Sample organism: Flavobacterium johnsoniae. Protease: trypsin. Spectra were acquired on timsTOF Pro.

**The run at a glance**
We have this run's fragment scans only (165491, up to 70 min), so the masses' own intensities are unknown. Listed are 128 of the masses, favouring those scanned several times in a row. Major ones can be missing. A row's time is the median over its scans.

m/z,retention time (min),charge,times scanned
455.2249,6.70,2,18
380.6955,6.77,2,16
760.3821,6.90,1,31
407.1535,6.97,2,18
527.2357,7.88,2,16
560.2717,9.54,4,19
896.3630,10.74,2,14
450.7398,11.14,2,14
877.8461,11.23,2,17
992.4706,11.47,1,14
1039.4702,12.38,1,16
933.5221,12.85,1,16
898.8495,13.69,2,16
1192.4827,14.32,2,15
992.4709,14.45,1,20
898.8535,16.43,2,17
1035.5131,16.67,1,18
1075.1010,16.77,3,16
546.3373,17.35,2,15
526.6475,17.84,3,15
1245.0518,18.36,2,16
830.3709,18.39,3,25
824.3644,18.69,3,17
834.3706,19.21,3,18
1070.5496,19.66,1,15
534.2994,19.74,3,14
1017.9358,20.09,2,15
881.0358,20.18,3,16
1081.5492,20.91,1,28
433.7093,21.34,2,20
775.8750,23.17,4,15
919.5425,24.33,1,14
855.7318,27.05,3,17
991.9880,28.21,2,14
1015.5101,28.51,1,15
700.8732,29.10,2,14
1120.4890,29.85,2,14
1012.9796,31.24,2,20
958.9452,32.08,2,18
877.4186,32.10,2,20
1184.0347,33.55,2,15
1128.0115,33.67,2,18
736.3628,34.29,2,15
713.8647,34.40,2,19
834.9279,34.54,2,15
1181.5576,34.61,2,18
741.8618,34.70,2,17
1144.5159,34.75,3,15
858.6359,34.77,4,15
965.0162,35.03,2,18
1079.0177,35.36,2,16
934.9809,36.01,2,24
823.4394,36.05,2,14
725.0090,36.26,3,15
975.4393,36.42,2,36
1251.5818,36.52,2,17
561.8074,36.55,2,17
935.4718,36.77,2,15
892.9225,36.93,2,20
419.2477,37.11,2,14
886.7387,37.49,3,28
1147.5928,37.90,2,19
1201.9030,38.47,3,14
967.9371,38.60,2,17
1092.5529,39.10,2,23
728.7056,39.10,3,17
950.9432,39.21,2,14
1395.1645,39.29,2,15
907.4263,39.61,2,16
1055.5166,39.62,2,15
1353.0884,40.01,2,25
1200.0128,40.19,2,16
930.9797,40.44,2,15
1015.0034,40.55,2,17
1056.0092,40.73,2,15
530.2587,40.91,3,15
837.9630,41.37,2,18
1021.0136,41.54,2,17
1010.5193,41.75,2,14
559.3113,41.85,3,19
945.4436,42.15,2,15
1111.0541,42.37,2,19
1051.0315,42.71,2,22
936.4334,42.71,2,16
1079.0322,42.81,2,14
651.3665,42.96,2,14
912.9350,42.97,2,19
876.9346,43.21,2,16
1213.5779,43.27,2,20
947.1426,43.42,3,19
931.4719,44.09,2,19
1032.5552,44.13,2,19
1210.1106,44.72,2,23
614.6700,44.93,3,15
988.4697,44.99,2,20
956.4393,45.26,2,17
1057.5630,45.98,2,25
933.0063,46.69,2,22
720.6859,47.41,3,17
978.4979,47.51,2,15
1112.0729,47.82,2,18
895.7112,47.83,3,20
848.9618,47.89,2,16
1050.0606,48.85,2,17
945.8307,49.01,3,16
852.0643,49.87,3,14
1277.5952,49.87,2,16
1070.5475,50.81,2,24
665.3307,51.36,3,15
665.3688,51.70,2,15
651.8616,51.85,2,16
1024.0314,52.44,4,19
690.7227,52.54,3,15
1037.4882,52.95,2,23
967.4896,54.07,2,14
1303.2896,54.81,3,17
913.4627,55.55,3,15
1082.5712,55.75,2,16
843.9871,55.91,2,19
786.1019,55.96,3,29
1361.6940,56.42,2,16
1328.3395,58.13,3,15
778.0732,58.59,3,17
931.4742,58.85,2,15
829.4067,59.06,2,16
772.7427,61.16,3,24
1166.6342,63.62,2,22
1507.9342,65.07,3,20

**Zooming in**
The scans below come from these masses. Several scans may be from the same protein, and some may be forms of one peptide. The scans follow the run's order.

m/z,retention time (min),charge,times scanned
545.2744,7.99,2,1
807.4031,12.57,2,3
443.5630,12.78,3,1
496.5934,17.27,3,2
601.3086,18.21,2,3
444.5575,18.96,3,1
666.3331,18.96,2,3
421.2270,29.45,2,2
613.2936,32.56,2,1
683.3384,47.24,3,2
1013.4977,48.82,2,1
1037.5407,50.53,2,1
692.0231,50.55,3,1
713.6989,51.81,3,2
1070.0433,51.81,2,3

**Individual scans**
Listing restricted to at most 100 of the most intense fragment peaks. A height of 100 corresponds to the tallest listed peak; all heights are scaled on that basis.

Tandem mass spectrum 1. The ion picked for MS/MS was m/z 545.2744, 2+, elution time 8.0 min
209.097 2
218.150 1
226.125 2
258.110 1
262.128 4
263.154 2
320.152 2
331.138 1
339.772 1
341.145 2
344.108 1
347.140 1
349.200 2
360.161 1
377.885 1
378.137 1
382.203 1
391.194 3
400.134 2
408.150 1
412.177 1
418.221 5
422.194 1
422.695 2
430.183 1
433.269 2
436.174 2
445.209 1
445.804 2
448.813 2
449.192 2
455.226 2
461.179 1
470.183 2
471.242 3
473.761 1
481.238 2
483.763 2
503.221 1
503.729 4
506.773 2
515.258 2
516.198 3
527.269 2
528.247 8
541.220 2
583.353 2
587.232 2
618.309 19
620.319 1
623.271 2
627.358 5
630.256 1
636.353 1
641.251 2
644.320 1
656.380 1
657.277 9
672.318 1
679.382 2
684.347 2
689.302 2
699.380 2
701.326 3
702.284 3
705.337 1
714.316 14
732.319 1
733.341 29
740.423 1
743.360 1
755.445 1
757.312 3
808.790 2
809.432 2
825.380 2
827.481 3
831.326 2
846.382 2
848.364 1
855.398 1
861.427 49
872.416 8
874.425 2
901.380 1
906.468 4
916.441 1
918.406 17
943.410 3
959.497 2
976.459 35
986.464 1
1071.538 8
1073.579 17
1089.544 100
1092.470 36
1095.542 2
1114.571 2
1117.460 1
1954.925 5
Proposed sequence: LDKDAEAEAK (confident)
Ions assigned:
218.150  y2+
618.309  y6+
672.318  b6+
733.341  y7+
743.360  b7+
861.427  y8+
872.416  b8+
976.459  y9+
1089.544  p+

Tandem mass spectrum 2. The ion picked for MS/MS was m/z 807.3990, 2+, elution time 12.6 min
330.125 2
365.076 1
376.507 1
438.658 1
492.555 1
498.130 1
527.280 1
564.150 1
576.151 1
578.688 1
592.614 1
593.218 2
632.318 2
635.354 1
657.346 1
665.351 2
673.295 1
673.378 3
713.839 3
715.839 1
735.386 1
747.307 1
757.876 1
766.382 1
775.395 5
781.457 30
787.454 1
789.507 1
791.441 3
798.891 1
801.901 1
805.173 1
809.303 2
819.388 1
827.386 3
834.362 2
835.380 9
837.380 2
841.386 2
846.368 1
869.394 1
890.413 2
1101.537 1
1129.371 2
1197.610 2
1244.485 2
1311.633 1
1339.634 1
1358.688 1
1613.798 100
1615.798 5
Proposed sequence: M(+15.99)HKQEAQIVEEAGK (probable)
Ions assigned:
632.318  y6+
665.351  y12++
798.891  p-NH3++
869.394  b7+
1311.633  a11+
1339.634  b11+
1613.798  p+

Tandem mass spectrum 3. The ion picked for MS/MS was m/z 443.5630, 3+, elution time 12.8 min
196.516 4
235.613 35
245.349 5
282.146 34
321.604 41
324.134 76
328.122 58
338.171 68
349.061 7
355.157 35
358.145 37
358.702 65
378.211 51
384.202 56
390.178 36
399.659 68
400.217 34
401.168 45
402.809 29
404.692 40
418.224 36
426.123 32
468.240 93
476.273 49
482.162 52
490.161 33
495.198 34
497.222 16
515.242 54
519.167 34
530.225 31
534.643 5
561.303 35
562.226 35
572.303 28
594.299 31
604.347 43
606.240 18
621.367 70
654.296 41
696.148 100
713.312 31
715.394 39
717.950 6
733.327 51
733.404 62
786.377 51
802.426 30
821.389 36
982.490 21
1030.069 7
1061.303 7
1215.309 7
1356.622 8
Proposed sequence: (-17.03)-QKLDKDAEAEAK (probable)
Ions assigned:
400.217  y4-H2O+
418.224  y4+
468.240  b4+
733.327  y7+
982.490  b9+

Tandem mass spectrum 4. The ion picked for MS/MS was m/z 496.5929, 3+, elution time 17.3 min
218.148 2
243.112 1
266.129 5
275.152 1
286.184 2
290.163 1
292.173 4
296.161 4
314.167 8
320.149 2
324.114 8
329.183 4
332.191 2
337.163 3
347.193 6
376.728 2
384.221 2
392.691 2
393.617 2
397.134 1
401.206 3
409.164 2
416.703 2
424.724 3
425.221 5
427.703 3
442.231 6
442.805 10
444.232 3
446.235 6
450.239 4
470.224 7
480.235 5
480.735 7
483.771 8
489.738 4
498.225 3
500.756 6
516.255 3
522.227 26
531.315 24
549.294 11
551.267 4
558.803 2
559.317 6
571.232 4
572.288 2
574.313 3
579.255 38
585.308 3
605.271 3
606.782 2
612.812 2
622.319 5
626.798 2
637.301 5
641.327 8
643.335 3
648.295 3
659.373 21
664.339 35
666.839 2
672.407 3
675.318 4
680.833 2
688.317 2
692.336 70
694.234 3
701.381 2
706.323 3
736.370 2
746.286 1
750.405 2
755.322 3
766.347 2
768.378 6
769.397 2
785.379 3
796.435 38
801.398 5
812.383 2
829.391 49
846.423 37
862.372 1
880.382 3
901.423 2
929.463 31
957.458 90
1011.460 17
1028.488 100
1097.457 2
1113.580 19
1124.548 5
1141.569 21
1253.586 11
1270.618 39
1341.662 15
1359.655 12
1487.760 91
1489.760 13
Proposed sequence: RYSDGLHQAIEAK (confident)
Ions assigned:
218.148  y2+
292.173  a2+
329.183  y3-H2O+
337.163  int. HQA
347.193  y3+
442.231  int. QAIE
470.224  b8-H2O++
483.771  y9++
522.227  b4+
531.315  y5+
579.255  b5+
626.798  b11-H2O++
659.373  y6+
664.339  a6+
675.318  b6-NH3+
692.336  b6+
796.435  y7+
801.398  a7+
812.383  b7-NH3+
829.391  b7+
929.463  a8+
957.458  b8+
1011.460  b9-NH3+
1028.488  b9+
1113.580  a10+
1124.548  b10-NH3+
1141.569  b10+
1253.586  b11-NH3+
1270.618  b11+
1341.662  b12+
1487.760  p+

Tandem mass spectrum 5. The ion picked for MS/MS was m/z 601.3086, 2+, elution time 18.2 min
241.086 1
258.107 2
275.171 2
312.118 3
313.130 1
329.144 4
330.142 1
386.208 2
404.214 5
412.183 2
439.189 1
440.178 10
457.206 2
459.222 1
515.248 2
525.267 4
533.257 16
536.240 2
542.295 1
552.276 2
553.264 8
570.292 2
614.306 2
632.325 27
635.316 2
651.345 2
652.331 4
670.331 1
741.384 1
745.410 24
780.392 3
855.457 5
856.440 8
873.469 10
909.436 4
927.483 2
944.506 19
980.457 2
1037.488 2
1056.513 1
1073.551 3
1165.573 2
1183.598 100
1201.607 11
Proposed sequence: QEAQIVEEAGK (confident)
Ions assigned:
241.086  b2-NH3+
258.107  b2+
275.171  y3+
312.118  b3-NH3+
329.144  b3+
386.208  y4-H2O+
404.214  y4+
439.189  b4-H2O+
440.178  b4-NH3+
457.206  b4+
515.248  y5-H2O+
533.257  y5+
542.295  a5+
552.276  b5-H2O+
553.264  b5-NH3+
570.292  b5+
632.325  y6+
651.345  b6-H2O+
652.331  b6-NH3+
745.410  y7+
780.392  b7-H2O+
855.457  y8-H2O+
856.440  y8-NH3+
873.469  y8+
909.436  b8-H2O+
927.483  y9-NH3+
944.506  y9+
1037.488  b10-H2O+
1056.513  y10-NH3+
1073.551  y10+
1201.607  p+

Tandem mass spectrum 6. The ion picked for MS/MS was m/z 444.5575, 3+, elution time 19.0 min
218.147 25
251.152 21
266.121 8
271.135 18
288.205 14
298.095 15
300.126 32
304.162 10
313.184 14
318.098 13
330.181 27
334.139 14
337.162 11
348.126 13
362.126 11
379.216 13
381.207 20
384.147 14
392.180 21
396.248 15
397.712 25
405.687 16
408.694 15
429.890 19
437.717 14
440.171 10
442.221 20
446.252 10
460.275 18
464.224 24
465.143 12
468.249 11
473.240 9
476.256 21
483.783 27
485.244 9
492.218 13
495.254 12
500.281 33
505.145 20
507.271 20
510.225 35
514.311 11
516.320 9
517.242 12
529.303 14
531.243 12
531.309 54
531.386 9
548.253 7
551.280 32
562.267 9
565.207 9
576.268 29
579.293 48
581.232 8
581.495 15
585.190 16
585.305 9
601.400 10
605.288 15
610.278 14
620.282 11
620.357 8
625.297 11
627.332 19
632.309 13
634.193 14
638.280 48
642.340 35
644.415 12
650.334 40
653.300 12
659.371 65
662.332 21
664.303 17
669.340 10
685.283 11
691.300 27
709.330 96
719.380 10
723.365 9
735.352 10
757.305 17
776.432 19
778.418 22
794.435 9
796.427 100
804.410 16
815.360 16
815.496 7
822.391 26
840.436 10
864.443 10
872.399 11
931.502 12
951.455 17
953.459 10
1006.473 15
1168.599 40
Relative to scan 4, this peptide measures about 156.11 Da lighter. Recurring here: that scan's y2+, y5+, y6+ and y7+. Moved by the same mass: that scan's b9+ to 872.399 (b8+ here).
Proposed sequence: YSDGLHQAIEAK (confident)
Ions assigned:
218.147  y2+
313.184  int. QAI
337.162  int. HQA
392.180  b7-H2O++
446.252  y8-H2O++
460.275  y4+
531.309  y5+
642.340  y6-NH3+
659.371  y6+
778.418  y7-H2O+
796.427  y7+
872.399  b8+
1168.599  y11+

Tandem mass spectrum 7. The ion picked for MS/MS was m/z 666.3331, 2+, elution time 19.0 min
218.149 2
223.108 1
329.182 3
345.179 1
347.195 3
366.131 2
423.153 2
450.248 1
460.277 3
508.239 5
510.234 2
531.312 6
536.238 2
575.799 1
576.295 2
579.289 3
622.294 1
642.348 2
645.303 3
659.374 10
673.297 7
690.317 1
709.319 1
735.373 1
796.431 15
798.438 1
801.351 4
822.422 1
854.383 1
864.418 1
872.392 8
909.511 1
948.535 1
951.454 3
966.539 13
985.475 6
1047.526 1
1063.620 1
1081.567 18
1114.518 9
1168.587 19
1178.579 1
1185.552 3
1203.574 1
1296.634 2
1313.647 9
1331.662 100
Same neutral mass as scan 6, at another charge and at about the same time. Recurring here: scan 6's b8+, y2+, y4+, y5+, y6+, y7+ and y11+.
Proposed sequence: YSDGLHQAIEAK (confident)
Ions assigned:
218.149  y2+
223.108  a2+
329.182  y3-H2O+
347.195  y3+
366.131  b3+
423.153  b4+
450.248  int. LHQA
460.277  y4+
508.239  a5+
531.312  y5+
536.238  b5+
575.799  y11-H2O++
576.295  y11-NH3++
642.348  y6-NH3+
645.303  a6+
659.374  y6+
673.297  b6+
796.431  y7+
801.351  b7+
854.383  b8-H2O+
872.392  b8+
909.511  y8+
948.535  y9-H2O+
966.539  y9+
985.475  b9+
1081.567  y10+
1114.518  b10+
1168.587  y11+
1185.552  b11+
1331.662  p+

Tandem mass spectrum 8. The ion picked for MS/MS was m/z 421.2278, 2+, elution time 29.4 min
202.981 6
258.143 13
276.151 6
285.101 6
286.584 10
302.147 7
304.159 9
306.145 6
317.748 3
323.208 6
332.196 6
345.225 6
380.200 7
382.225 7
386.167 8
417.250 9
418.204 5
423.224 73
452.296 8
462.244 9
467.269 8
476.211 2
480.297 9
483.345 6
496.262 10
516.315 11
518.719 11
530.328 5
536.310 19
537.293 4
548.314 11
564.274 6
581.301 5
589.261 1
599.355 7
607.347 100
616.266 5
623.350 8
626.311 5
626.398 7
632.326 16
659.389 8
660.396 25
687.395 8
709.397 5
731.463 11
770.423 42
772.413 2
Proposed sequence: AYALFEK (confident)
Ions assigned:
258.143  y2-H2O+
306.145  b3+
332.196  int. ALF
423.224  y3+
536.310  y4+
607.347  y5+

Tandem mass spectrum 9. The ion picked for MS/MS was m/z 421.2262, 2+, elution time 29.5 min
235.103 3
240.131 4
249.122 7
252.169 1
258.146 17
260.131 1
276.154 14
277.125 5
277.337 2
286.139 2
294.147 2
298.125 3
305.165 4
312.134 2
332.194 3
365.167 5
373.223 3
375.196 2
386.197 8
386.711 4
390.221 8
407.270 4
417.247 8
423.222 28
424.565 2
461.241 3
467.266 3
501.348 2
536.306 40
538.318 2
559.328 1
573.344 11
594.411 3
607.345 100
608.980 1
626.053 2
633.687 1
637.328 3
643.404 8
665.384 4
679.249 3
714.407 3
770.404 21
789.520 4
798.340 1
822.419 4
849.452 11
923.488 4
The same precursor as scan 8 and at about the same time. Recurring here: that scan's y3+, y4+ and y5+.
Proposed sequence: AYALFEK (confident)
Ions assigned:
258.146  y2-H2O+
276.154  y2+
332.194  int. ALF
423.222  y3+
461.241  int. ALFE
536.306  y4+
607.345  y5+
770.404  y6+

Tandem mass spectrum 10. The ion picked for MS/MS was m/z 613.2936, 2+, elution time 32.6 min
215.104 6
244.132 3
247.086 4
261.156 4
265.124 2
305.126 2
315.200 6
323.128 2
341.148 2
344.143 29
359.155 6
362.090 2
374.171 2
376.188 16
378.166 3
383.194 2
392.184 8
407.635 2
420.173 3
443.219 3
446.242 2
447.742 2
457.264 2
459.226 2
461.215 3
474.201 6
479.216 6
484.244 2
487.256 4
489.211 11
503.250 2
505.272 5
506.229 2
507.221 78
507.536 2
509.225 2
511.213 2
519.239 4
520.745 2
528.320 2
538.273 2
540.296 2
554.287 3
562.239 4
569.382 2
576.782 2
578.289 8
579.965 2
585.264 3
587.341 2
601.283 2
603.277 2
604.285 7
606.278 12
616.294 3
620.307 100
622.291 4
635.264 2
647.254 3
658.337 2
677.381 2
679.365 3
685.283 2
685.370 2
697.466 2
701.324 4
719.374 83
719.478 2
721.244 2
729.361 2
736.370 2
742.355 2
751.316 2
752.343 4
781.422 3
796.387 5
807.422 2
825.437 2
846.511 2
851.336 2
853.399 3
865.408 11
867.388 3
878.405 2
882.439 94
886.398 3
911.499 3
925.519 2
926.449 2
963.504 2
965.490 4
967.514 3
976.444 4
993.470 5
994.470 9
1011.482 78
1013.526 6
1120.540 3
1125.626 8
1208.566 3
Proposed sequence: DVEYVIMDNK (confident)
Ions assigned:
215.104  b2+
244.132  y2-NH3+
261.156  y2+
344.143  b3+
359.155  y3-NH3+
374.171  int. VEY-H2O
376.188  y3+
392.184  int. VEY
459.226  int. VIMD
474.201  int. IMDN
489.211  y4-H2O+
507.221  y4+
603.277  y5-NH3+
604.285  p-H2O++
606.278  b5+
620.307  y5+
719.374  b6+
865.408  y7-NH3+
882.439  y7+
993.470  y8-H2O+
994.470  y8-NH3+
1011.482  y8+

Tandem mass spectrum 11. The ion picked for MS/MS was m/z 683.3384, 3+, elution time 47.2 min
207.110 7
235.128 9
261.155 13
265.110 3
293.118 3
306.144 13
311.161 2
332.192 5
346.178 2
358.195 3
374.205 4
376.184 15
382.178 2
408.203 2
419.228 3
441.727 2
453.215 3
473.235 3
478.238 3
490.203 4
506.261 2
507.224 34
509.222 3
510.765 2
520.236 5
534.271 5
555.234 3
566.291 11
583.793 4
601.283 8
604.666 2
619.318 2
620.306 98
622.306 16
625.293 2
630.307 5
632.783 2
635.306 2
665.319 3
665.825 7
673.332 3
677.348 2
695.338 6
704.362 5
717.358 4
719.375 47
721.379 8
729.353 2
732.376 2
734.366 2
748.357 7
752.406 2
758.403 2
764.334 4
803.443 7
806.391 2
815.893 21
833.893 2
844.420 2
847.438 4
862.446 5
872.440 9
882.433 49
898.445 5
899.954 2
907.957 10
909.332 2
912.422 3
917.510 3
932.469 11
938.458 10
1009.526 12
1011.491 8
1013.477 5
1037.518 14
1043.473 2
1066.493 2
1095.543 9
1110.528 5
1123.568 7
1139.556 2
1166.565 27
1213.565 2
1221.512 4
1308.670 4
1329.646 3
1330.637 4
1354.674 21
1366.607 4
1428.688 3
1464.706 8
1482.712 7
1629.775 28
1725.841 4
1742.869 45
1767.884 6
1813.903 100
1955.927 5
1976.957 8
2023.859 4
Compared with scan 10, the neutral mass is about 822.42 Da heavier. The peaks in common include scan 10's y2+, y3+, y4+, y5+, y7+ and y8+. Moved by the same mass: that scan's b2+ to 1037.518 (b9+ here), b3+ to 1166.565 (b10+ here), b5+ to 1428.688 (b12+ here).
Proposed sequence: AYALFEKDVEYVIMDNK (confident)
Ions assigned:
207.110  a2+
261.155  y2+
306.144  b3+
376.184  y3+
419.228  b4+
441.727  y7++
490.203  y4-NH3+
507.224  y4+
510.765  b9-NH3++
520.236  int. FEKD
566.291  b5+
583.793  b10++
620.306  y5+
665.319  b11++
677.348  y11++
695.338  b6+
719.375  y6+
806.391  y13-H2O++
882.433  y7+
898.445  y15-H2O++
938.458  b8+
1009.526  a9+
1011.491  y8+
1037.518  b9+
1110.528  y9+
1166.565  b10+
1329.646  b11+
1428.688  b12+
1464.706  y12-H2O+
1482.712  y12+
1629.775  y13+
1725.841  y14-NH3+
1742.869  y14+
1813.903  y15+
1976.957  y16+

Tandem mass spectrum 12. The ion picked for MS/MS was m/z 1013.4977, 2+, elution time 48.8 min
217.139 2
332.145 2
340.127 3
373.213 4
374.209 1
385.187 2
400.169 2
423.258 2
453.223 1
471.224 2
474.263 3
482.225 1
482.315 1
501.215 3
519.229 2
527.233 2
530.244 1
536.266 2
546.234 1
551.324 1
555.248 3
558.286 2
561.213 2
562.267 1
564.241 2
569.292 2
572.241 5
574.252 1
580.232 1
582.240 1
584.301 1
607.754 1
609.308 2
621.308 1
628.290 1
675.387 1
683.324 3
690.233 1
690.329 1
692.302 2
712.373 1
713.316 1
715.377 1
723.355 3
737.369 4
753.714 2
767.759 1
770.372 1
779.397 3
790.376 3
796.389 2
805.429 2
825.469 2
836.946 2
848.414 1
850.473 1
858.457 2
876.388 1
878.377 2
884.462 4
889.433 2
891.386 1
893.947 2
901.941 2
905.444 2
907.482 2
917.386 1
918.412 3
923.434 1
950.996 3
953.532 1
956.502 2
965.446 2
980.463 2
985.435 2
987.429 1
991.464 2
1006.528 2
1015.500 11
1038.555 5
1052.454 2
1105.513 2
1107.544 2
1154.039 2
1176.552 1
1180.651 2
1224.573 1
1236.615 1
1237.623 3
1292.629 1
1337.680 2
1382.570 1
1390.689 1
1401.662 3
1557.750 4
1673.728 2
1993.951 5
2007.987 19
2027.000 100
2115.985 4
Proposed sequence: AGMTGTAVTEAGELWQIYK (possible)
Ions assigned:
400.169  b5-H2O+
423.258  y3+
501.215  b6-H2O+
519.229  b6+
551.324  y4+
572.241  b7-H2O+
790.376  b9+
796.389  y14-NH3++
850.473  y6+
1236.615  y10+
1337.680  y11+

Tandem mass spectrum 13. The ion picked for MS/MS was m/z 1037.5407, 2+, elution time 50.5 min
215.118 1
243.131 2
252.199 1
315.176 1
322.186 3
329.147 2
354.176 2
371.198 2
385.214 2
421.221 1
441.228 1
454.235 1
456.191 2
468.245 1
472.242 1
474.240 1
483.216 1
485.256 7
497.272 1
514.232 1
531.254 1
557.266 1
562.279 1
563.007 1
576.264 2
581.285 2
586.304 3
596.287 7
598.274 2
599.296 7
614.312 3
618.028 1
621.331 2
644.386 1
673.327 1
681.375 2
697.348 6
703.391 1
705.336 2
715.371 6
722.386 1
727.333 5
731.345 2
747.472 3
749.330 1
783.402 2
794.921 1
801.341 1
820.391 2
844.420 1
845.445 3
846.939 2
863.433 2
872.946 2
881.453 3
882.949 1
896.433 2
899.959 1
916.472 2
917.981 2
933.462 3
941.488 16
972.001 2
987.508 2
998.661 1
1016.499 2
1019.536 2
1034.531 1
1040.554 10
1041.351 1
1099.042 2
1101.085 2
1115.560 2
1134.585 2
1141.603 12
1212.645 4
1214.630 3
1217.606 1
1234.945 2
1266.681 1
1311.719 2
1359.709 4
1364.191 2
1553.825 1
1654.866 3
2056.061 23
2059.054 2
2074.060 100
Proposed sequence: IEAATQTFATVTLQNYFR (confident)
Ions assigned:
243.131  b2+
322.186  y2+
385.214  b4+
468.245  b5-H2O+
485.256  y3+
581.285  y4-H2O+
599.296  y4+
614.312  b6+
697.348  b7-H2O+
715.371  b7+
794.921  y13++
844.420  b8-H2O+
845.445  y14++
916.472  y16++
933.462  b9+
941.488  y7+
972.001  y17-H2O++
1016.499  b10-H2O+
1034.531  b10+
1040.554  y8+
1115.560  b11-H2O+
1141.603  y9+
1212.645  y10+
1217.606  b12-NH3+
1359.709  y11+
2074.060  p+

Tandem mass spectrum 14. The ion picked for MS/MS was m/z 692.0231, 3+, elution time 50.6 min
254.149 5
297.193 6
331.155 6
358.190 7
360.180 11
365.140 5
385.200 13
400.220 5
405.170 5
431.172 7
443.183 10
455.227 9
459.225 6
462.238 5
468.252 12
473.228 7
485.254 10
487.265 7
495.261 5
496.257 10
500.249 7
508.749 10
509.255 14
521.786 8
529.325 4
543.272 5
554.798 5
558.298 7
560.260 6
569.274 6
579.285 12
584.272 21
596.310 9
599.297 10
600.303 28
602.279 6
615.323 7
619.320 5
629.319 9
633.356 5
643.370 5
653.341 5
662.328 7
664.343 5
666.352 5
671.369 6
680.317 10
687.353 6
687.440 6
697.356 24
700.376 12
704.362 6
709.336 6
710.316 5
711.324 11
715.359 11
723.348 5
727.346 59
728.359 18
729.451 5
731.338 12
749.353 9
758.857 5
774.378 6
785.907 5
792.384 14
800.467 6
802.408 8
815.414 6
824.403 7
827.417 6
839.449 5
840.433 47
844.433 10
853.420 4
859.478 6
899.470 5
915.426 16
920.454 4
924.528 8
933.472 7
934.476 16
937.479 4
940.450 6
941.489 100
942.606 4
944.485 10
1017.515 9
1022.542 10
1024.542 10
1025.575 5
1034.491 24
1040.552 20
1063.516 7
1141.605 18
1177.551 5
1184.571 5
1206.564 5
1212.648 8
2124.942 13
The same neutral mass as scan 13, at another charge and at about the same time. The peaks in common include scan 13's b7+, b9+, y3+, y4+, y7+, y8+, y9+ and y10+.
Proposed sequence: IEAATQTFATVTLQNYFR (confident)
Ions assigned:
462.238  y7-H2O++
468.252  b5-H2O+
485.254  y3+
596.310  b6-H2O+
599.297  y4+
697.356  b7-H2O+
710.316  y5-NH3+
715.359  b7+
727.346  y5+
785.907  y13-H2O++
840.433  y6+
844.433  b8-H2O+
933.472  b9+
941.489  y7+
1022.542  y8-H2O+
1040.552  y8+
1141.605  y9+
1212.648  y10+

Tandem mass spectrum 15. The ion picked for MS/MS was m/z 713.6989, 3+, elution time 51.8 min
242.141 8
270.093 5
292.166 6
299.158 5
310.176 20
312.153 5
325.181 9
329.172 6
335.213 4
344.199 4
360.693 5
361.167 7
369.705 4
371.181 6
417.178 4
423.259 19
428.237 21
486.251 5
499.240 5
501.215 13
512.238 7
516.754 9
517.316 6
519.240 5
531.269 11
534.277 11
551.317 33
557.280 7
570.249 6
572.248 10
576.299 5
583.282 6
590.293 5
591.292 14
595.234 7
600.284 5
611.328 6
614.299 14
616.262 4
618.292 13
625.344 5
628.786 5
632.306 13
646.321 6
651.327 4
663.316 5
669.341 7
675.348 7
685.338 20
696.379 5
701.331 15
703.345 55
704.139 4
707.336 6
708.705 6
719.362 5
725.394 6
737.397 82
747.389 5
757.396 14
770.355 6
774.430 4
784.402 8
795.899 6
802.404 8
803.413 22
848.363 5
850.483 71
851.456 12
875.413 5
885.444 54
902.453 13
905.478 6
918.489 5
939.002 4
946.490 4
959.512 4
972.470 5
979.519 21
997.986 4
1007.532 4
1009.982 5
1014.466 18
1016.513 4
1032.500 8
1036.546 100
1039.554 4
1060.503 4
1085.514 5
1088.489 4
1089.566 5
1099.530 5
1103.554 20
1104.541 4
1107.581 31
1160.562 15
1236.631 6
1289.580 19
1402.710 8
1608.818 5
Proposed sequence: LAGMTGTAVTEAGELWQIYK (confident)
Ions assigned:
292.166  y2-H2O+
310.176  y2+
360.693  y5-NH3++
423.259  y3+
551.317  y4+
591.292  int. WQIY
614.299  b7-H2O+
632.306  b7+
669.341  y11++
675.348  a8+
685.338  b8-H2O+
703.345  b8+
737.397  y5+
784.402  b9-H2O+
802.404  b9+
850.483  y6+
885.444  b10-H2O+
979.519  y7+
1032.500  b11+
1036.546  y8+
1089.566  y9-H2O+
1107.581  y9+
1160.562  b13+
1236.631  y10+
1608.818  y14+

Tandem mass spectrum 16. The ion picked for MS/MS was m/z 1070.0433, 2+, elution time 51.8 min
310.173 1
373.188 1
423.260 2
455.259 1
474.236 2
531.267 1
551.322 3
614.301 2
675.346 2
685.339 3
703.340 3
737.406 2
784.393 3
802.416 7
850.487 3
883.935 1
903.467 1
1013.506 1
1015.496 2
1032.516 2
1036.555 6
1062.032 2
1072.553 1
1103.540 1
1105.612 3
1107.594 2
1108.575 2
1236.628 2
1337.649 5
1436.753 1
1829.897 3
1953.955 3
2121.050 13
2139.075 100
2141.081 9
Same neutral mass as scan 15, in a different charge state and at about the same time. The peaks in common include that scan's y2+, y3+, y4+, y5+, y6+, y8+, y9+ and y10+.
Proposed sequence: LAGMTGTAVTEAGELWQIYK (confident)
Ions assigned:
310.173  y2+
373.188  b4+
423.260  y3+
474.236  b5+
531.267  b6+
551.322  y4+
614.301  b7-H2O+
685.339  b8-H2O+
703.340  b8+
737.406  y5+
784.393  b9-H2O+
802.416  b9+
850.487  y6+
883.935  y16++
903.467  b10+
1013.506  y19++
1032.516  b11+
1036.555  y8+
1103.540  b12+
1107.594  y9+
1236.628  y10+
1337.649  y11+
1436.753  y12+
1829.897  b18+
2139.075  p+

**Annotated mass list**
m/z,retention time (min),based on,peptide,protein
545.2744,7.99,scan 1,LDKDAEAEAK,secA
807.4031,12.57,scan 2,M(+15.99)HKQEAQIVEEAGK,secA
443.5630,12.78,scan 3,(-17.03)-QKLDKDAEAEAK,secA
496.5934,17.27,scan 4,RYSDGLHQAIEAK,secA
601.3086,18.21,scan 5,QEAQIVEEAGK,secA
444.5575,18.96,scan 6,YSDGLHQAIEAK,secA
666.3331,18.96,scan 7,YSDGLHQAIEAK,secA
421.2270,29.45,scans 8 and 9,AYALFEK,secA
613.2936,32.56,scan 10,DVEYVIMDNK,secA
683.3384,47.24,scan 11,AYALFEKDVEYVIMDNK,secA
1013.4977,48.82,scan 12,AGMTGTAVTEAGELWQIYK (uncertain),"secA, if the peptide is right"
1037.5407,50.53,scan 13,IEAATQTFATVTLQNYFR,secA
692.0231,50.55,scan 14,IEAATQTFATVTLQNYFR,secA
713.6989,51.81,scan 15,LAGMTGTAVTEAGELWQIYK,secA
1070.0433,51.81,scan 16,LAGMTGTAVTEAGELWQIYK,secA

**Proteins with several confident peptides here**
- Scans 1, 2, 3, 4, 5, 6, 7, 8, 9, 10, 11, 13, 14, 15 and 16: 11 peptides of Protein translocase subunit SecA (secA, A5F9W6). These scans cover residues 462-473, 496-512, 528-540, 545-562, 567-586 and 663-676 of its 1114 residues. Scan 12 may belong here too.